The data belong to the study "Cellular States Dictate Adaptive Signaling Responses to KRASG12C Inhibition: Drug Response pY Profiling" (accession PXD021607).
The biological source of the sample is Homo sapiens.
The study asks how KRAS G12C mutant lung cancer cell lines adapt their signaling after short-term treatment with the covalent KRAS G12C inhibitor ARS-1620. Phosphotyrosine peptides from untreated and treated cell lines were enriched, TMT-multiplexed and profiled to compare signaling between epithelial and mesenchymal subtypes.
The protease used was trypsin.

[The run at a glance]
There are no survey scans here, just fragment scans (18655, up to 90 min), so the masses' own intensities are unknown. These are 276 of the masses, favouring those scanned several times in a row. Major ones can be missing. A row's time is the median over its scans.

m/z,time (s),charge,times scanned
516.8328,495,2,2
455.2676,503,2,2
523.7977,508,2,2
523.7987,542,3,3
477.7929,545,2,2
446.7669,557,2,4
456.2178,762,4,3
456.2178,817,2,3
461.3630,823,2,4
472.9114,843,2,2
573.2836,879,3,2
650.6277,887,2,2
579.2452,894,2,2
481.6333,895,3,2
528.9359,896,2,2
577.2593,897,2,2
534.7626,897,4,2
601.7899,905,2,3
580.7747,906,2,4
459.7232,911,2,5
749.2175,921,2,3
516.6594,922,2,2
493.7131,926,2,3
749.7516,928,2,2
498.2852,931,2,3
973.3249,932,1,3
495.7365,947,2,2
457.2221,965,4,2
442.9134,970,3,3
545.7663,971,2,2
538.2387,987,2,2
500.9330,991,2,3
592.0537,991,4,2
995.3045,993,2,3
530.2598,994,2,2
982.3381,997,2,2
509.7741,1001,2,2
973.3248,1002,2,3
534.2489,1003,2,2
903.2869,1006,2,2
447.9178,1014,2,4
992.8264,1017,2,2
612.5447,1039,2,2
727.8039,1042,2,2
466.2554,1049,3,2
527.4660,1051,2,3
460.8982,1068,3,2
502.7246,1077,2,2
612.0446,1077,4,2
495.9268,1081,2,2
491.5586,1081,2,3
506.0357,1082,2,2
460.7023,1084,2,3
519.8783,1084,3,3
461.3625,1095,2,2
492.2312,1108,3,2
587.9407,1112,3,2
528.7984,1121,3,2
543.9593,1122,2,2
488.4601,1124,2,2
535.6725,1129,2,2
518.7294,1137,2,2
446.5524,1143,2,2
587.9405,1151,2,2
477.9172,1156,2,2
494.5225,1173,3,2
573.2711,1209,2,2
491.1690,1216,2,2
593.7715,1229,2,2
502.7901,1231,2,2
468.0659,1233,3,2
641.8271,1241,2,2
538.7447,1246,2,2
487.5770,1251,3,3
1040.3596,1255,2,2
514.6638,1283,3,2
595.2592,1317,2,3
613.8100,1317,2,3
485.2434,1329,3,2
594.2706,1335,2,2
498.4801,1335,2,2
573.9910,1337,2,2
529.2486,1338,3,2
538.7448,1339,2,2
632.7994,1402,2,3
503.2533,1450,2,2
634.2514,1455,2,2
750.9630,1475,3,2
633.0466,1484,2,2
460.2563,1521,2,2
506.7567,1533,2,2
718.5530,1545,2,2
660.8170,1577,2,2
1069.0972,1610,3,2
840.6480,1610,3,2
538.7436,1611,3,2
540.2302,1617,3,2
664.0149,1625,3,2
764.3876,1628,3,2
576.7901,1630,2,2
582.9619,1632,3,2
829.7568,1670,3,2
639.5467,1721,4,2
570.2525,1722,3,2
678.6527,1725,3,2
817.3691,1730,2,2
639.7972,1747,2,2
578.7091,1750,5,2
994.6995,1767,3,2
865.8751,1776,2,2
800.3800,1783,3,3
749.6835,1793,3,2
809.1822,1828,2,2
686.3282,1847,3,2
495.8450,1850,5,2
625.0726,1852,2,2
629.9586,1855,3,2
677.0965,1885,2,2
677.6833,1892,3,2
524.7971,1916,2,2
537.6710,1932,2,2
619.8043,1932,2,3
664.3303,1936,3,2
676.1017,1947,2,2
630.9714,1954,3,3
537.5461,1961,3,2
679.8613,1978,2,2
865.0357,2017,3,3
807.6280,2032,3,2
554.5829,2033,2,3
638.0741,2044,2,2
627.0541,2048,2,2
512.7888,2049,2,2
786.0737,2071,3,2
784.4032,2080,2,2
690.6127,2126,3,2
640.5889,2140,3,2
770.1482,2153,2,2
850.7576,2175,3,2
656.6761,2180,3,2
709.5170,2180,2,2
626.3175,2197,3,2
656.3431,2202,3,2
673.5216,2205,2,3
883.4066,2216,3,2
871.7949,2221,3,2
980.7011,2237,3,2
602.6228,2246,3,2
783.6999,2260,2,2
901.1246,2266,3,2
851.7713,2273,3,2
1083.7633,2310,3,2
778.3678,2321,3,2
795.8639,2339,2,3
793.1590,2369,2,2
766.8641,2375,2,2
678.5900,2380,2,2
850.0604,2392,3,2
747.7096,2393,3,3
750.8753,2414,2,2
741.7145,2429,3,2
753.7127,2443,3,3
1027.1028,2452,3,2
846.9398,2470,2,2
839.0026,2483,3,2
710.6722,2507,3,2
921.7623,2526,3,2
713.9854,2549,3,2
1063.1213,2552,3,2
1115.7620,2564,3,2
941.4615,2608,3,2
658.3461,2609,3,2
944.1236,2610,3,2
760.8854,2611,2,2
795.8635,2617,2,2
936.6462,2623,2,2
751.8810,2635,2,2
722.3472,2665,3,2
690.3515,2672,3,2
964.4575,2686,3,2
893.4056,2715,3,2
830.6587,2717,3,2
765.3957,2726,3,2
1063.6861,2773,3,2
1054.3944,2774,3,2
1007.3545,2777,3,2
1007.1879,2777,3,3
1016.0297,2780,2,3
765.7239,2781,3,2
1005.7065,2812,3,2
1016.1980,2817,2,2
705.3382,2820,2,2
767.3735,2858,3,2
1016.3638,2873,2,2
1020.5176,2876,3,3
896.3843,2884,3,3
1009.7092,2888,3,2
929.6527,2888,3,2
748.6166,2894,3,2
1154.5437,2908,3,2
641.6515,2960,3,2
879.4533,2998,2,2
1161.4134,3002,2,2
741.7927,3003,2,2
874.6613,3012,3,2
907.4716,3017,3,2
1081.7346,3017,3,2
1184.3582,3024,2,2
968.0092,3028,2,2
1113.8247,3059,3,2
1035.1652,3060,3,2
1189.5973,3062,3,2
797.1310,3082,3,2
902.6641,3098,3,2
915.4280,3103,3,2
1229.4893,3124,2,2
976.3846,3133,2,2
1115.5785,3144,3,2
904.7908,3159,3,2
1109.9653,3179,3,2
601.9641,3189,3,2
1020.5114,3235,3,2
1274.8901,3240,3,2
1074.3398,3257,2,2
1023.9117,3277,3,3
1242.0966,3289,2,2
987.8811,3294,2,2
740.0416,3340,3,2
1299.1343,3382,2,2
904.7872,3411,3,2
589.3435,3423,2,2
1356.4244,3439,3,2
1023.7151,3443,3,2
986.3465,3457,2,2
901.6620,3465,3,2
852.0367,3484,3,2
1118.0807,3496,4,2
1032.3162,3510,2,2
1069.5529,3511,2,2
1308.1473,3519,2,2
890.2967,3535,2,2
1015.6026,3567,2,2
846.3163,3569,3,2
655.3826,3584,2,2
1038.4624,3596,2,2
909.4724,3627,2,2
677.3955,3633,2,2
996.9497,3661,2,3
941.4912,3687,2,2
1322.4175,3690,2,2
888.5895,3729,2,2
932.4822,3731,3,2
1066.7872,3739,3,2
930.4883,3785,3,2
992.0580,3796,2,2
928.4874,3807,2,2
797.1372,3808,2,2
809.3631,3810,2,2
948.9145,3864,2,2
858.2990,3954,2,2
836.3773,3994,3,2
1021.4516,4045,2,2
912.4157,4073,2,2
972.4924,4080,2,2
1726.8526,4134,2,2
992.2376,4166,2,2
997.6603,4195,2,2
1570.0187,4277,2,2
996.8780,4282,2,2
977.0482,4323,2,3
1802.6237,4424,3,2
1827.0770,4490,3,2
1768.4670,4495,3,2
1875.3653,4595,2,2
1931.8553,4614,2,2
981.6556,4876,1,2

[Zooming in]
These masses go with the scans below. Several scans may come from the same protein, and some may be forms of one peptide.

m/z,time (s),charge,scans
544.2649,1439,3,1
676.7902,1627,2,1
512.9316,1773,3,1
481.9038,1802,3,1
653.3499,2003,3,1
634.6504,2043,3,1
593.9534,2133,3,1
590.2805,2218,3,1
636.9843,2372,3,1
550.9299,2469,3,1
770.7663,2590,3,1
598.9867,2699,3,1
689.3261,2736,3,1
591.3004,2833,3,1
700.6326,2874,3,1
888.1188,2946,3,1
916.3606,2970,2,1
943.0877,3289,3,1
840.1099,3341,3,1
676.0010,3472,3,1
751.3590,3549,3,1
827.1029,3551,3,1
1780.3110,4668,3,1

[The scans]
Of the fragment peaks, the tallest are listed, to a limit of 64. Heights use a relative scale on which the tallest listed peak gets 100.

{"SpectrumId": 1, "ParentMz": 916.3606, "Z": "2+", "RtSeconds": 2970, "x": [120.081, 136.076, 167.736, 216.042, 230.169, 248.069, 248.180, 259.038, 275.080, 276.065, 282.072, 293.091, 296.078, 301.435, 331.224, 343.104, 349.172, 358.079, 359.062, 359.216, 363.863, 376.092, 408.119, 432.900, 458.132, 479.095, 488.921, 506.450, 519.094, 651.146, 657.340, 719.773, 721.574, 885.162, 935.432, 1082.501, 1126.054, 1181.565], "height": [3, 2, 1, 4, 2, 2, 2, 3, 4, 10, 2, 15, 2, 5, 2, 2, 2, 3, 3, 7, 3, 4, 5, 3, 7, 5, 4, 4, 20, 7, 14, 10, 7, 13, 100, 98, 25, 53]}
Peak labels:
y_2: 293.091
y_3: 408.119
y_4: 651.146
b_1: 359.216
b_4: 657.340
b_6: 935.432
b_7: 1082.501
b_8: 1181.565
y_2-18: 275.080
y_2-17: 276.065
int. VY[+79.9663]: 343.104
int. Y[+79.9663]D: 359.062
int. VY[+79.9663]D: 458.132
int. Y[+79.9663]DC[+57.0215]: 519.094
Imm-F: 120.081
Imm-Y: 136.076
Imm-Y(ph): 216.042
tag ion: 230.169
Top hit: [+229.1629]-EPSNYDFVY[+79.9663]DC[+57.0215]N (99%)

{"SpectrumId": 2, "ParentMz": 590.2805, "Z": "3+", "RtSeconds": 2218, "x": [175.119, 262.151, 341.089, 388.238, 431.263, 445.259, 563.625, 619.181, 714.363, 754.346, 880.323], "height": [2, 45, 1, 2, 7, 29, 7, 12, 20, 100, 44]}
Peak labels:
y_1: 175.119
y_2: 262.151
y_6: 880.323
b_4(2+): 388.238
b_5(2+): 445.259
b_9(2+): 754.346
int. PY[+79.9663]: 341.089
int. PY[+79.9663]YD: 619.181
Top hit: [+229.1629]-FLRENPY[+79.9663]YDSR (45%); else [+229.1629]-FLRENPYY[+79.9663]DSR (40%)

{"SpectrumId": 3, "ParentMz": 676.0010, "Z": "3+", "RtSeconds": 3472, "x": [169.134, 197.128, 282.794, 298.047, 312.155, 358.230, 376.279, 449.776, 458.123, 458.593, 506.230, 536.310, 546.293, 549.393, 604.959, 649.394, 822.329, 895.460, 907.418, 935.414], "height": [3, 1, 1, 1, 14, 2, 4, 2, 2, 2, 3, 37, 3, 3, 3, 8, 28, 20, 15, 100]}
Peak labels:
y_1: 376.279
y_2: 536.310
y_3: 649.394
y_5: 895.460
y_7(2+): 546.293
b_4: 822.329
b_5: 935.414
a_5: 907.418
int. PV-28: 169.134
int. PV: 197.128
int. PVD: 312.155
Top hit: [+229.1629]-YGY[+79.9663]EIPVDMLC[+57.0215]K[+229.1629] (75%); else [+229.1629]-Y[+79.9663]GYEIPVDMLC[+57.0215]K[+229.1629] (25%)

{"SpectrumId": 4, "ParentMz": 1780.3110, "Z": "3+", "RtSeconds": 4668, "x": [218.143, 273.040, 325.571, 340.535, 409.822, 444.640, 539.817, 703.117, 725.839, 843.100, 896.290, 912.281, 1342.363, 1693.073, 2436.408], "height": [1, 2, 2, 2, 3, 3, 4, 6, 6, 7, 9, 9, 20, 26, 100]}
Peak labels: -
Top hit: none found

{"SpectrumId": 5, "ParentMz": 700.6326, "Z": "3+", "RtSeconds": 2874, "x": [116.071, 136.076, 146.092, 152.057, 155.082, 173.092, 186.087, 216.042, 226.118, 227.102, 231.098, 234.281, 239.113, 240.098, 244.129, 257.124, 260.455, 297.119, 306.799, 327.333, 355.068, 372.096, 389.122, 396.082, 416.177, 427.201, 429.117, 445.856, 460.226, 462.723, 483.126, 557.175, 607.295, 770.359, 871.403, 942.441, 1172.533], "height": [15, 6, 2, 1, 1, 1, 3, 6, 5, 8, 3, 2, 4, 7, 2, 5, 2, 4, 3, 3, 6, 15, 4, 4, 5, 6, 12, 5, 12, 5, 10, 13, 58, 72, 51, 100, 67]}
Peak labels:
y_1: 116.071
y_2: 244.129
b_2: 460.226
b_3: 607.295
b_4: 770.359
b_5: 871.403
b_6: 942.441
b_8: 1172.533
y_2-18: 226.118
y_2-17: 227.102
int. TA-18: 155.082
int. TA: 173.092
int. GQ: 186.087
int. TE: 231.098
int. QQ: 257.124
int. QY[+79.9663]: 372.096
int. TEGQ: 416.177
int. GQY[+79.9663]: 429.117
int. GQY[+79.9663]Q: 557.175
Imm-Y: 136.076
Imm-Y(ph): 216.042
Top hit: [+229.1629]-DDFYTATEGQY[+79.9663]QQQP (98%)

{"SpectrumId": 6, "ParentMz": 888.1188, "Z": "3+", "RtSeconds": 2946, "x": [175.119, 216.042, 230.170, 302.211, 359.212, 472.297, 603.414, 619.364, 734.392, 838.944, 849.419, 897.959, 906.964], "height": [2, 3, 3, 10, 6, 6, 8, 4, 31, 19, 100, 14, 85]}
Peak labels:
y_1: 175.119
y_3: 603.414
y_3(2+): 302.211
y_13(2+): 906.964
b_1: 359.212
b_2: 472.297
b_3: 619.364
b_4: 734.392
b_5: 849.419
y_13-18(2+): 897.959
Imm-Y(ph): 216.042
tag ion: 230.170
Top hit: [+229.1629]-ELFDDPSY[+79.9663]VNVQNLDK[+229.1629]AR selected as M+1 (80%); else [+229.1629]-ELFDDPS[+79.9663]YVNVQNLDK[+229.1629]AR selected as M+1 (10%)

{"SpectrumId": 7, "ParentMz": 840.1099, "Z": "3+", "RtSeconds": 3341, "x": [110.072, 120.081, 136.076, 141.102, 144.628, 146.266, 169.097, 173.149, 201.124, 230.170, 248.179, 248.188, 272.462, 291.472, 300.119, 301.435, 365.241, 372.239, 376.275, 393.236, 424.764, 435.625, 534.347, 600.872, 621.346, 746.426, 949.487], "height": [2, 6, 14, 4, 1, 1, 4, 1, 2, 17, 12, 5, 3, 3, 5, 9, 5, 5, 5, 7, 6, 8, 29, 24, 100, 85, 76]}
Peak labels:
y_1: 376.275
y_3: 534.347
y_5: 746.426
b_1: 393.236
b_3: 621.346
a_1: 365.241
Imm-Y: 136.076
tag ion: 230.170
Top hit: [+229.1629]-YLDPEY[+79.9663]IDRIAIPDASK[+229.1629] selected as M+1 (85%)

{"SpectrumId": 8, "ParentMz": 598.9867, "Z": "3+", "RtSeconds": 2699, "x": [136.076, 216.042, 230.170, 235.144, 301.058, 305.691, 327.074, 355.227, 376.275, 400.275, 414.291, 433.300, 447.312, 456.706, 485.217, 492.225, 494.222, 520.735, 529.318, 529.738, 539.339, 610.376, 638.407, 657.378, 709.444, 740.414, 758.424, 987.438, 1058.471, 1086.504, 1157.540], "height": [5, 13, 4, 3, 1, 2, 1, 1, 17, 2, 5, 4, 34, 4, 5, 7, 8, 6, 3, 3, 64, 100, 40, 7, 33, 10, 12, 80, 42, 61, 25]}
Peak labels:
y_2: 447.312
y_3: 610.376
y_3(2+): 305.691
y_4: 709.444
y_4(2+): 355.227
b_2: 400.275
b_3: 529.318
b_7: 987.438
b_8: 1086.504
int. Y[+79.9663]G: 301.058
Imm-Y: 136.076
Imm-Y(ph): 216.042
tag ion: 230.170
Top hit: [+229.1629]-IGEGTY[+79.9663]GVVYK[+229.1629]A (90%); else [+229.1629]-IGEGT[+79.9663]YGVVYK[+229.1629]A (10%)

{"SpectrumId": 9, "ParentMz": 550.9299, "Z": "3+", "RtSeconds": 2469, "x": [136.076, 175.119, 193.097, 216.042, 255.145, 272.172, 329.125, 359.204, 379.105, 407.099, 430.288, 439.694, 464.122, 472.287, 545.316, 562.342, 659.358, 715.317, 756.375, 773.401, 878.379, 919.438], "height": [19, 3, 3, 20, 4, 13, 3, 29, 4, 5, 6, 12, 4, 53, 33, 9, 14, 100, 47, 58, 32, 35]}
Peak labels:
y_1: 175.119
y_2: 272.172
y_3: 359.204
y_4: 472.287
y_5: 715.317
y_6: 878.379
y_6(2+): 439.694
b_2: 430.288
b_3: 545.316
b_4: 659.358
b_6: 773.401
y_2-17: 255.145
b_6-17: 756.375
b_7-17: 919.438
int. YY[+79.9663]-28: 379.105
int. YY[+79.9663]: 407.099
int. GYY[+79.9663]: 464.122
Imm-Y: 136.076
Imm-Y(ph): 216.042
Top hit: [+229.1629]-SLDNGGYY[+79.9663]ISPR (98%)

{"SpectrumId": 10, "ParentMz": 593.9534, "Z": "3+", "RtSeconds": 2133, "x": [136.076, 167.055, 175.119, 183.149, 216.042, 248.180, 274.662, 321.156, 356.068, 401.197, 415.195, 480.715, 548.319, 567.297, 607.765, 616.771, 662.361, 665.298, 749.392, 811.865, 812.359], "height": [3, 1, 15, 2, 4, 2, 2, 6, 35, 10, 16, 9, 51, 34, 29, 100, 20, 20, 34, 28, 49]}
Peak labels:
y_1: 175.119
y_4: 548.319
y_4(2+): 274.662
y_5: 662.361
y_6: 749.392
b_4(2+): 415.195
b_5(2+): 480.715
b_8(2+): 616.771
b_9(2+): 665.298
y_2-17: 321.156
b_4-17: 812.359
b_8-18(2+): 607.765
Imm-Y: 136.076
Imm-Y(ph): 216.042
Top hit: [+229.1629]-ARY[+79.9663]EMASNPLYR (99%)

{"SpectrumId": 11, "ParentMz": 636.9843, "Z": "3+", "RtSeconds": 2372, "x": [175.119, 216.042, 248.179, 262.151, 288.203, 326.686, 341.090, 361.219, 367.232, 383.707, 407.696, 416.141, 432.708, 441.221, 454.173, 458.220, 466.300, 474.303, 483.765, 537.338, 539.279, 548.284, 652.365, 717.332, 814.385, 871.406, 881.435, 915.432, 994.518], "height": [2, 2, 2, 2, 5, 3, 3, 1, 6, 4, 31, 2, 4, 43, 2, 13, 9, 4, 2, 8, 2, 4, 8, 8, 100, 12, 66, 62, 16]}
Peak labels:
y_1: 175.119
y_2: 262.151
y_3: 361.219
y_4: 474.303
y_5: 717.332
y_6: 814.385
y_6(2+): 407.696
y_7: 915.432
y_7(2+): 458.220
b_1: 367.232
b_2: 466.300
b_3: 537.338
b_4: 652.365
b_4(2+): 326.686
b_5(2+): 383.707
b_6: 881.435
b_6(2+): 441.221
b_7: 994.518
b_8(2+): 548.284
b_6-17(2+): 432.708
b_8-18(2+): 539.279
int. PY[+79.9663]: 341.090
int. ADND: 416.141
int. PY[+79.9663]L: 454.173
Imm-Y(ph): 216.042
Top hit: [+229.1629]-HVADNDITPY[+79.9663]LVSR (99%)

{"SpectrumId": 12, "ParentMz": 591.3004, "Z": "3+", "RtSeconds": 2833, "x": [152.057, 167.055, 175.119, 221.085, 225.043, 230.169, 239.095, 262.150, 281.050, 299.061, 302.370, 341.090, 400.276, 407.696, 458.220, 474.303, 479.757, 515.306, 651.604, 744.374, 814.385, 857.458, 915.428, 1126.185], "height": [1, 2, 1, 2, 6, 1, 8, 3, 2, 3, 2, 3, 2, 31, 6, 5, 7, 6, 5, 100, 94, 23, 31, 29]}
Relative to scan 11, this peptide measures about 137.05 Da lighter. Shared peaks include that scan's y_1, y_2, y_4, y_6, y_6(2+), y_7 and y_7(2+). Shifted by that mass: scan 11's b_3 to 400.276 (b_2 here), b_4 to 515.306 (b_3 here), b_6 to 744.374 (b_5 here), b_7 to 857.458 (b_6 here).
Peak labels:
y_1: 175.119
y_2: 262.150
y_4: 474.303
y_6: 814.385
y_6(2+): 407.696
y_7: 915.428
y_7(2+): 458.220
b_2: 400.276
b_3: 515.306
b_5: 744.374
b_6: 857.458
int. PY[+79.9663]: 341.090
tag ion: 230.169
Top hit: [+229.1629]-VADNDITPY[+79.9663]LVSR (99%)

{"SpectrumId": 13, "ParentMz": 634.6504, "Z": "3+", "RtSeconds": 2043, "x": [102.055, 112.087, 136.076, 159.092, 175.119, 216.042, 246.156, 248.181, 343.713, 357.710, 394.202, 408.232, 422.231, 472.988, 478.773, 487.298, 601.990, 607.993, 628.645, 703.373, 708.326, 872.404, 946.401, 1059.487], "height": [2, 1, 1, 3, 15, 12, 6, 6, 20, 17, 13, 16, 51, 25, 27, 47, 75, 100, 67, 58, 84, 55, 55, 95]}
Peak labels:
y_1: 175.119
y_2: 246.156
y_4: 487.298
y_6: 703.373
y_7: 946.401
y_8: 1059.487
b_4(2+): 357.710
b_5(2+): 422.231
b_6(2+): 478.773
b_9(2+): 708.326
prec-98(3+): 601.990
prec-18(3+): 628.645
Imm-E: 102.055
Imm-R-17: 112.087
Imm-Y: 136.076
Imm-Y(ph): 216.042
Top hit: [+229.1629]-ARQEELY[+79.9663]SELQAR (99%)

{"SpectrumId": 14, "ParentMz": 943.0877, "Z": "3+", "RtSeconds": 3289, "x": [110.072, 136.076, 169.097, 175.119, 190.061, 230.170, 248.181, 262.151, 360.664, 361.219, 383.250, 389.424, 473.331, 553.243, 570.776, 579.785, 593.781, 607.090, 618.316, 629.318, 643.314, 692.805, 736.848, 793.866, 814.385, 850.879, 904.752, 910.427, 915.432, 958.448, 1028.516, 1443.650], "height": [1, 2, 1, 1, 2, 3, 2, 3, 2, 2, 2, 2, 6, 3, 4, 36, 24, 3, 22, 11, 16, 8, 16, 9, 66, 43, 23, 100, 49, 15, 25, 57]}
Peak labels:
y_1: 175.119
y_2: 262.151
y_3: 361.219
y_6: 814.385
y_7: 915.432
y_8: 1028.516
y_12: 1443.650
b_3: 618.316
y_16-98(2+): 910.427
b_9-98(2+): 593.781
b_10-98(2+): 643.314
b_14-98(2+): 850.879
int. PY[+79.9663]LV: 553.243
Imm-H: 110.072
Imm-Y: 136.076
tag ion: 230.170
Top hit: [+229.1629]-LC[+57.0215]DFGSAS[+79.9663]HVADNDITPY[+79.9663]LVSR selected as M+1 (45%); else [+229.1629]-LC[+57.0215]DFGS[+79.9663]ASHVADNDITPY[+79.9663]LVSR selected as M+1 (40%)

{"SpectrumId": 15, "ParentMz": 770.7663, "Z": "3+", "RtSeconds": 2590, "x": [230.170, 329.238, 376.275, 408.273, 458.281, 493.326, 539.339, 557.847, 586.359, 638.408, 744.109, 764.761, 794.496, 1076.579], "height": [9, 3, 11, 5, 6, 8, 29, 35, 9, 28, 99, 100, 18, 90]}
Peak labels:
y_1: 376.275
y_2: 539.339
y_3: 638.408
y_5: 794.496
b_1: 329.238
b_2: 458.281
b_3(2+): 408.273
b_5(2+): 493.326
b_6(2+): 557.847
b_7(2+): 586.359
prec-17(3+): 764.761
tag ion: 230.170
Top hit: [+229.1629]-VEK[+229.1629]IGEGTY[+79.9663]GVVYK[+229.1629] selected as M+1 (95%)

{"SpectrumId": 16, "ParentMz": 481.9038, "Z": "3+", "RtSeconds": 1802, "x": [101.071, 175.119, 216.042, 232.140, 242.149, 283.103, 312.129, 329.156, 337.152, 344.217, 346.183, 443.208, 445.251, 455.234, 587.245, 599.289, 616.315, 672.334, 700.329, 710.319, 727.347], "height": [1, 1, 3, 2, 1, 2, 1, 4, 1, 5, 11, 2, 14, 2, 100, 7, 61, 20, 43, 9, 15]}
Peak labels:
y_1: 175.119
y_2: 232.140
y_3: 346.183
y_4: 445.251
y_6: 616.315
b_2: 344.217
b_3: 587.245
b_4: 700.329
y_3-17: 329.156
y_6-17: 599.289
y_7-17: 727.347
a_4: 672.334
int. LQ: 242.149
Imm-Q: 101.071
Imm-Y(ph): 216.042
Top hit: [+229.1629]-GGY[+79.9663]LQGNVNGR (99%)

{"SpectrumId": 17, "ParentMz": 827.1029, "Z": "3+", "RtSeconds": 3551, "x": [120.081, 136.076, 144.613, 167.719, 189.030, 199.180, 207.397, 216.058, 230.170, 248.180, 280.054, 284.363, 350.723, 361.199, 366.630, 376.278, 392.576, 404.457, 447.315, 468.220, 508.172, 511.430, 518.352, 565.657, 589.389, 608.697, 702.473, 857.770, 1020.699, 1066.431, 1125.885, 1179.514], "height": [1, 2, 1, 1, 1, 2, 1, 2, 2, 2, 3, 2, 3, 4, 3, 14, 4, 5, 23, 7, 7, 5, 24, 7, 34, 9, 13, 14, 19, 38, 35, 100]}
Peak labels:
y_1: 376.278
y_2: 447.315
y_3: 518.352
y_4: 589.389
y_5: 702.473
b_6: 1066.431
b_7: 1179.514
Imm-Y: 136.076
tag ion: 230.170
Top hit: [+229.1629]-SYDY[+79.9663]DLIIIGGGSGGLAAAK[+229.1629] (60%); else [+229.1629]-SY[+79.9663]DYDLIIIGGGSGGLAAAK[+229.1629] (30%)

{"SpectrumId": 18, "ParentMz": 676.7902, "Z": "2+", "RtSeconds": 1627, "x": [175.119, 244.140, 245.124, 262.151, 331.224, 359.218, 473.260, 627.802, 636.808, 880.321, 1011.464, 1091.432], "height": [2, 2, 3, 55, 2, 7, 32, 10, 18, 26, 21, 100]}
Peak labels:
y_1: 175.119
y_2: 262.151
y_6: 880.321
b_1: 359.218
b_2: 473.260
b_6: 1091.432
y_2-18: 244.140
y_2-17: 245.124
a_1: 331.224
prec-98(2+): 627.802
Top hit: [+229.1629]-ENPYY[+79.9663]DSR (75%); else [+229.1629]-ENPY[+79.9663]YDSR (20%)

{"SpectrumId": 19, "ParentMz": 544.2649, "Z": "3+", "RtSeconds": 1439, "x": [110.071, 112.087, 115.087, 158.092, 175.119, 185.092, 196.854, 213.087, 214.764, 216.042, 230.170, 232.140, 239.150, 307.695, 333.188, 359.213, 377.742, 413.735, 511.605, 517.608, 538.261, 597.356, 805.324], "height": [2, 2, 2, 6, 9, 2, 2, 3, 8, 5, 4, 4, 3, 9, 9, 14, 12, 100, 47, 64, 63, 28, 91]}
Peak labels:
y_1: 175.119
y_2: 232.140
y_3: 333.188
y_6: 805.324
b_1: 359.213
b_3(2+): 307.695
b_5(2+): 413.735
y_1-17: 158.092
b_3-17: 597.356
prec-98(3+): 511.605
prec-18(3+): 538.261
int. PD-28: 185.092
int. PD: 213.087
Imm-R-17: 112.087
Imm-Y(ph): 216.042
tag ion: 230.170
Top hit: [+229.1629]-EVRPDTQY[+79.9663]TGR (98%)

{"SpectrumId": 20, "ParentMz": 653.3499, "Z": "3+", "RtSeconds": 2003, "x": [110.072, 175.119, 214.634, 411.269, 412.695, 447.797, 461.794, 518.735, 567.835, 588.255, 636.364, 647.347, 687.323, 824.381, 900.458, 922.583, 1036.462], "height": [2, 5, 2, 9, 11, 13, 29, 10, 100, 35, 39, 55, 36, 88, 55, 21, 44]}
Peak labels:
y_1: 175.119
y_4: 588.255
y_5: 687.323
y_6: 824.381
y_6(2+): 412.695
y_8: 1036.462
y_8(2+): 518.735
b_3(2+): 411.269
b_4: 922.583
b_4(2+): 461.794
b_6(2+): 567.835
b_7(2+): 636.364
prec-18(3+): 647.347
Imm-H: 110.072
Top hit: [+229.1629]-K[+229.1629]SFTPDHVVY[+79.9663]AR (99%)

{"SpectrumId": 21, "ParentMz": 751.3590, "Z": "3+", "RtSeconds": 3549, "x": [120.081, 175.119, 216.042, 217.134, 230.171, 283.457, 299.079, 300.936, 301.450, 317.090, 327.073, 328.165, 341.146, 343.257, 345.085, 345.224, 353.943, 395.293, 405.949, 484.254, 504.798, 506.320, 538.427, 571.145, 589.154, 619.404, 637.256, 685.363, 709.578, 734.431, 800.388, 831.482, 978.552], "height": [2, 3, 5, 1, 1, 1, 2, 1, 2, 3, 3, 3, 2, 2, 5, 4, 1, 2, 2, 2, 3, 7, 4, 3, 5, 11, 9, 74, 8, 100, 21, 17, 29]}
Peak labels:
y_1: 175.119
y_3: 345.224
y_6: 685.363
y_7: 800.388
y_10(2+): 637.256
b_1: 343.257
b_2: 506.320
b_3: 619.404
b_4: 734.431
b_5: 831.482
b_6: 978.552
int. TY[+79.9663]-28: 317.090
int. TY[+79.9663]-18: 327.073
int. PNE: 341.146
int. TY[+79.9663]: 345.085
int. TY[+79.9663]ED: 589.154
Imm-F: 120.081
Imm-Y(ph): 216.042
tag ion: 230.171
Top hit: [+229.1629]-IYIDPFTY[+79.9663]EDPNEAVR selected as M+1 (95%)

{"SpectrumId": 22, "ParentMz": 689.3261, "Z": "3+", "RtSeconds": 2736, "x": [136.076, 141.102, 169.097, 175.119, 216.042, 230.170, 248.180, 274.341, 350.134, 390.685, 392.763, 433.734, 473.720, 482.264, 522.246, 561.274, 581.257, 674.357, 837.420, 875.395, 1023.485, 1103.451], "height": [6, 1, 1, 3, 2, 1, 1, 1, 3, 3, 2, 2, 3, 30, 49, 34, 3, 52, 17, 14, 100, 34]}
Peak labels:
y_1: 175.119
y_6: 875.395
y_7(2+): 473.720
y_8(2+): 522.246
b_3: 561.274
b_4: 674.357
b_5: 837.420
b_7: 1023.485
int. PA-28: 141.102
int. PA: 169.097
int. YAD: 350.134
Imm-Y: 136.076
Imm-Y(ph): 216.042
tag ion: 230.170
Top hit: [+229.1629]-SEDIYADPAAY[+79.9663]VMRR (98%)

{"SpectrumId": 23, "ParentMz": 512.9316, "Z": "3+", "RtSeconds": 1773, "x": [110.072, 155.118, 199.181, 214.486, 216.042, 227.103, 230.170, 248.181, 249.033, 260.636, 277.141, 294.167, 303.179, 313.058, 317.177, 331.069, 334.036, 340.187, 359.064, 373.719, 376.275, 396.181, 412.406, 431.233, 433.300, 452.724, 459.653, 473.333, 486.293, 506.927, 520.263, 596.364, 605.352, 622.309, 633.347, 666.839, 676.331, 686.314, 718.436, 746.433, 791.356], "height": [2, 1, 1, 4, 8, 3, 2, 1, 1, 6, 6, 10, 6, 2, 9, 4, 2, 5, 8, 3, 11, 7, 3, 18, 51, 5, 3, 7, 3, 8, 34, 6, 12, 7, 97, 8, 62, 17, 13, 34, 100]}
Peak labels:
y_1: 376.275
y_2: 433.300
y_3: 676.331
y_4: 791.356
y_4(2+): 396.181
prec-17(3+): 506.927
int. DY[+79.9663]-28: 331.069
int. DY[+79.9663]: 359.064
Imm-Y(ph): 216.042
tag ion: 230.170
Top hit: [+229.1629]-ILSSDDY[+79.9663]GK[+229.1629] selected as M+1 (80%)

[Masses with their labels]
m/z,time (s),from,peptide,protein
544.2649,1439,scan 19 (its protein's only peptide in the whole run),[+229.1629]-EVRPDTQY[+79.9663]TGR,BUD23 (rests on one peptide)
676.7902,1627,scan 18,[+229.1629]-ENPYY[+79.9663]DSR (site uncertain),CLTC
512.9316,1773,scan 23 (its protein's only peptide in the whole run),[+229.1629]-ILSSDDY[+79.9663]GK[+229.1629] selected as M+1 (uncertain),"SPTBN1, if the peptide is right (rests on one peptide)"
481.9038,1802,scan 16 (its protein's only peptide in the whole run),[+229.1629]-GGY[+79.9663]LQGNVNGR,SLC7A11 (rests on one peptide)
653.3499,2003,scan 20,[+229.1629]-K[+229.1629]SFTPDHVVY[+79.9663]AR,CAVIN1
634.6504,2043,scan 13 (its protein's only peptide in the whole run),[+229.1629]-ARQEELY[+79.9663]SELQAR,PLEC (rests on one peptide)
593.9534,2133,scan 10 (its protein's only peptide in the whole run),[+229.1629]-ARY[+79.9663]EMASNPLYR,ITGB5 (rests on one peptide)
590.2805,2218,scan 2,[+229.1629]-FLRENPY[+79.9663]YDSR (site uncertain),CLTC
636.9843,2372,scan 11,[+229.1629]-HVADNDITPY[+79.9663]LVSR,PRP4K
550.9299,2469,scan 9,[+229.1629]-SLDNGGYY[+79.9663]ISPR,LYN
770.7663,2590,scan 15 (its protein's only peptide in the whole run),[+229.1629]-VEK[+229.1629]IGEGTY[+79.9663]GVVYK[+229.1629] selected as M+1,CDK2 (or a close relative) (rests on one peptide)
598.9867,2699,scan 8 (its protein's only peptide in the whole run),[+229.1629]-IGEGTY[+79.9663]GVVYK[+229.1629]A (site uncertain),CDK2 (or a close relative) (rests on one peptide)
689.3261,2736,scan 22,[+229.1629]-SEDIYADPAAY[+79.9663]VMRR,PLEKHA6
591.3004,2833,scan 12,[+229.1629]-VADNDITPY[+79.9663]LVSR,PRP4K
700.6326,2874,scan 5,[+229.1629]-DDFYTATEGQY[+79.9663]QQQP,LYN
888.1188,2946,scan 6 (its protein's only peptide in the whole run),[+229.1629]-ELFDDPSY[+79.9663]VNVQNLDK[+229.1629]AR selected as M+1 (site uncertain),SHC1 (rests on one peptide)
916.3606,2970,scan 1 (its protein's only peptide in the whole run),[+229.1629]-EPSNYDFVY[+79.9663]DC[+57.0215]N,ELMO1 (rests on one peptide)
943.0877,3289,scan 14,[+229.1629]-LC[+57.0215]DFGSAS[+79.9663]HVADNDITPY[+79.9663]LVSR selected as M+1 (site uncertain),PRP4K
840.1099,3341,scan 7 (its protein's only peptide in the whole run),[+229.1629]-YLDPEY[+79.9663]IDRIAIPDASK[+229.1629] selected as M+1,DCTN3 (rests on one peptide)
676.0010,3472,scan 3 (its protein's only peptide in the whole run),[+229.1629]-YGY[+79.9663]EIPVDMLC[+57.0215]K[+229.1629] (site uncertain),PSMA6 (rests on one peptide)
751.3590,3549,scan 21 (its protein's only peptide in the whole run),[+229.1629]-IYIDPFTY[+79.9663]EDPNEAVR selected as M+1,EPHB1 (or a close relative) (rests on one peptide)
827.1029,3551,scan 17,[+229.1629]-SYDY[+79.9663]DLIIIGGGSGGLAAAK[+229.1629] (site uncertain),TXNRD1
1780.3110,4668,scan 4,no label,-

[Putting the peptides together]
- Scans 2 and 18: 2 peptides of Clathrin heavy chain 1 (CLTC, Q00610). These scans cover residues 893-903 of its 1675 residues.
- Scans 5 and 9: 2 peptides of Tyrosine-protein kinase Lyn (LYN, P07948). These scans cover residues 187-198 and 498-512 of its 512 residues.
- Scans 8 and 15: 2 peptides of Cyclin-dependent kinase 2 (CDK2, P24941). These scans cover residues 7-21 of its 298 residues. Each could also come from a close relative.
- Scans 11, 12 and 14: 3 peptides of Serine/threonine-protein kinase PRP4 homolog (PRP4K, Q13523). These scans cover residues 832-853 of its 1007 residues.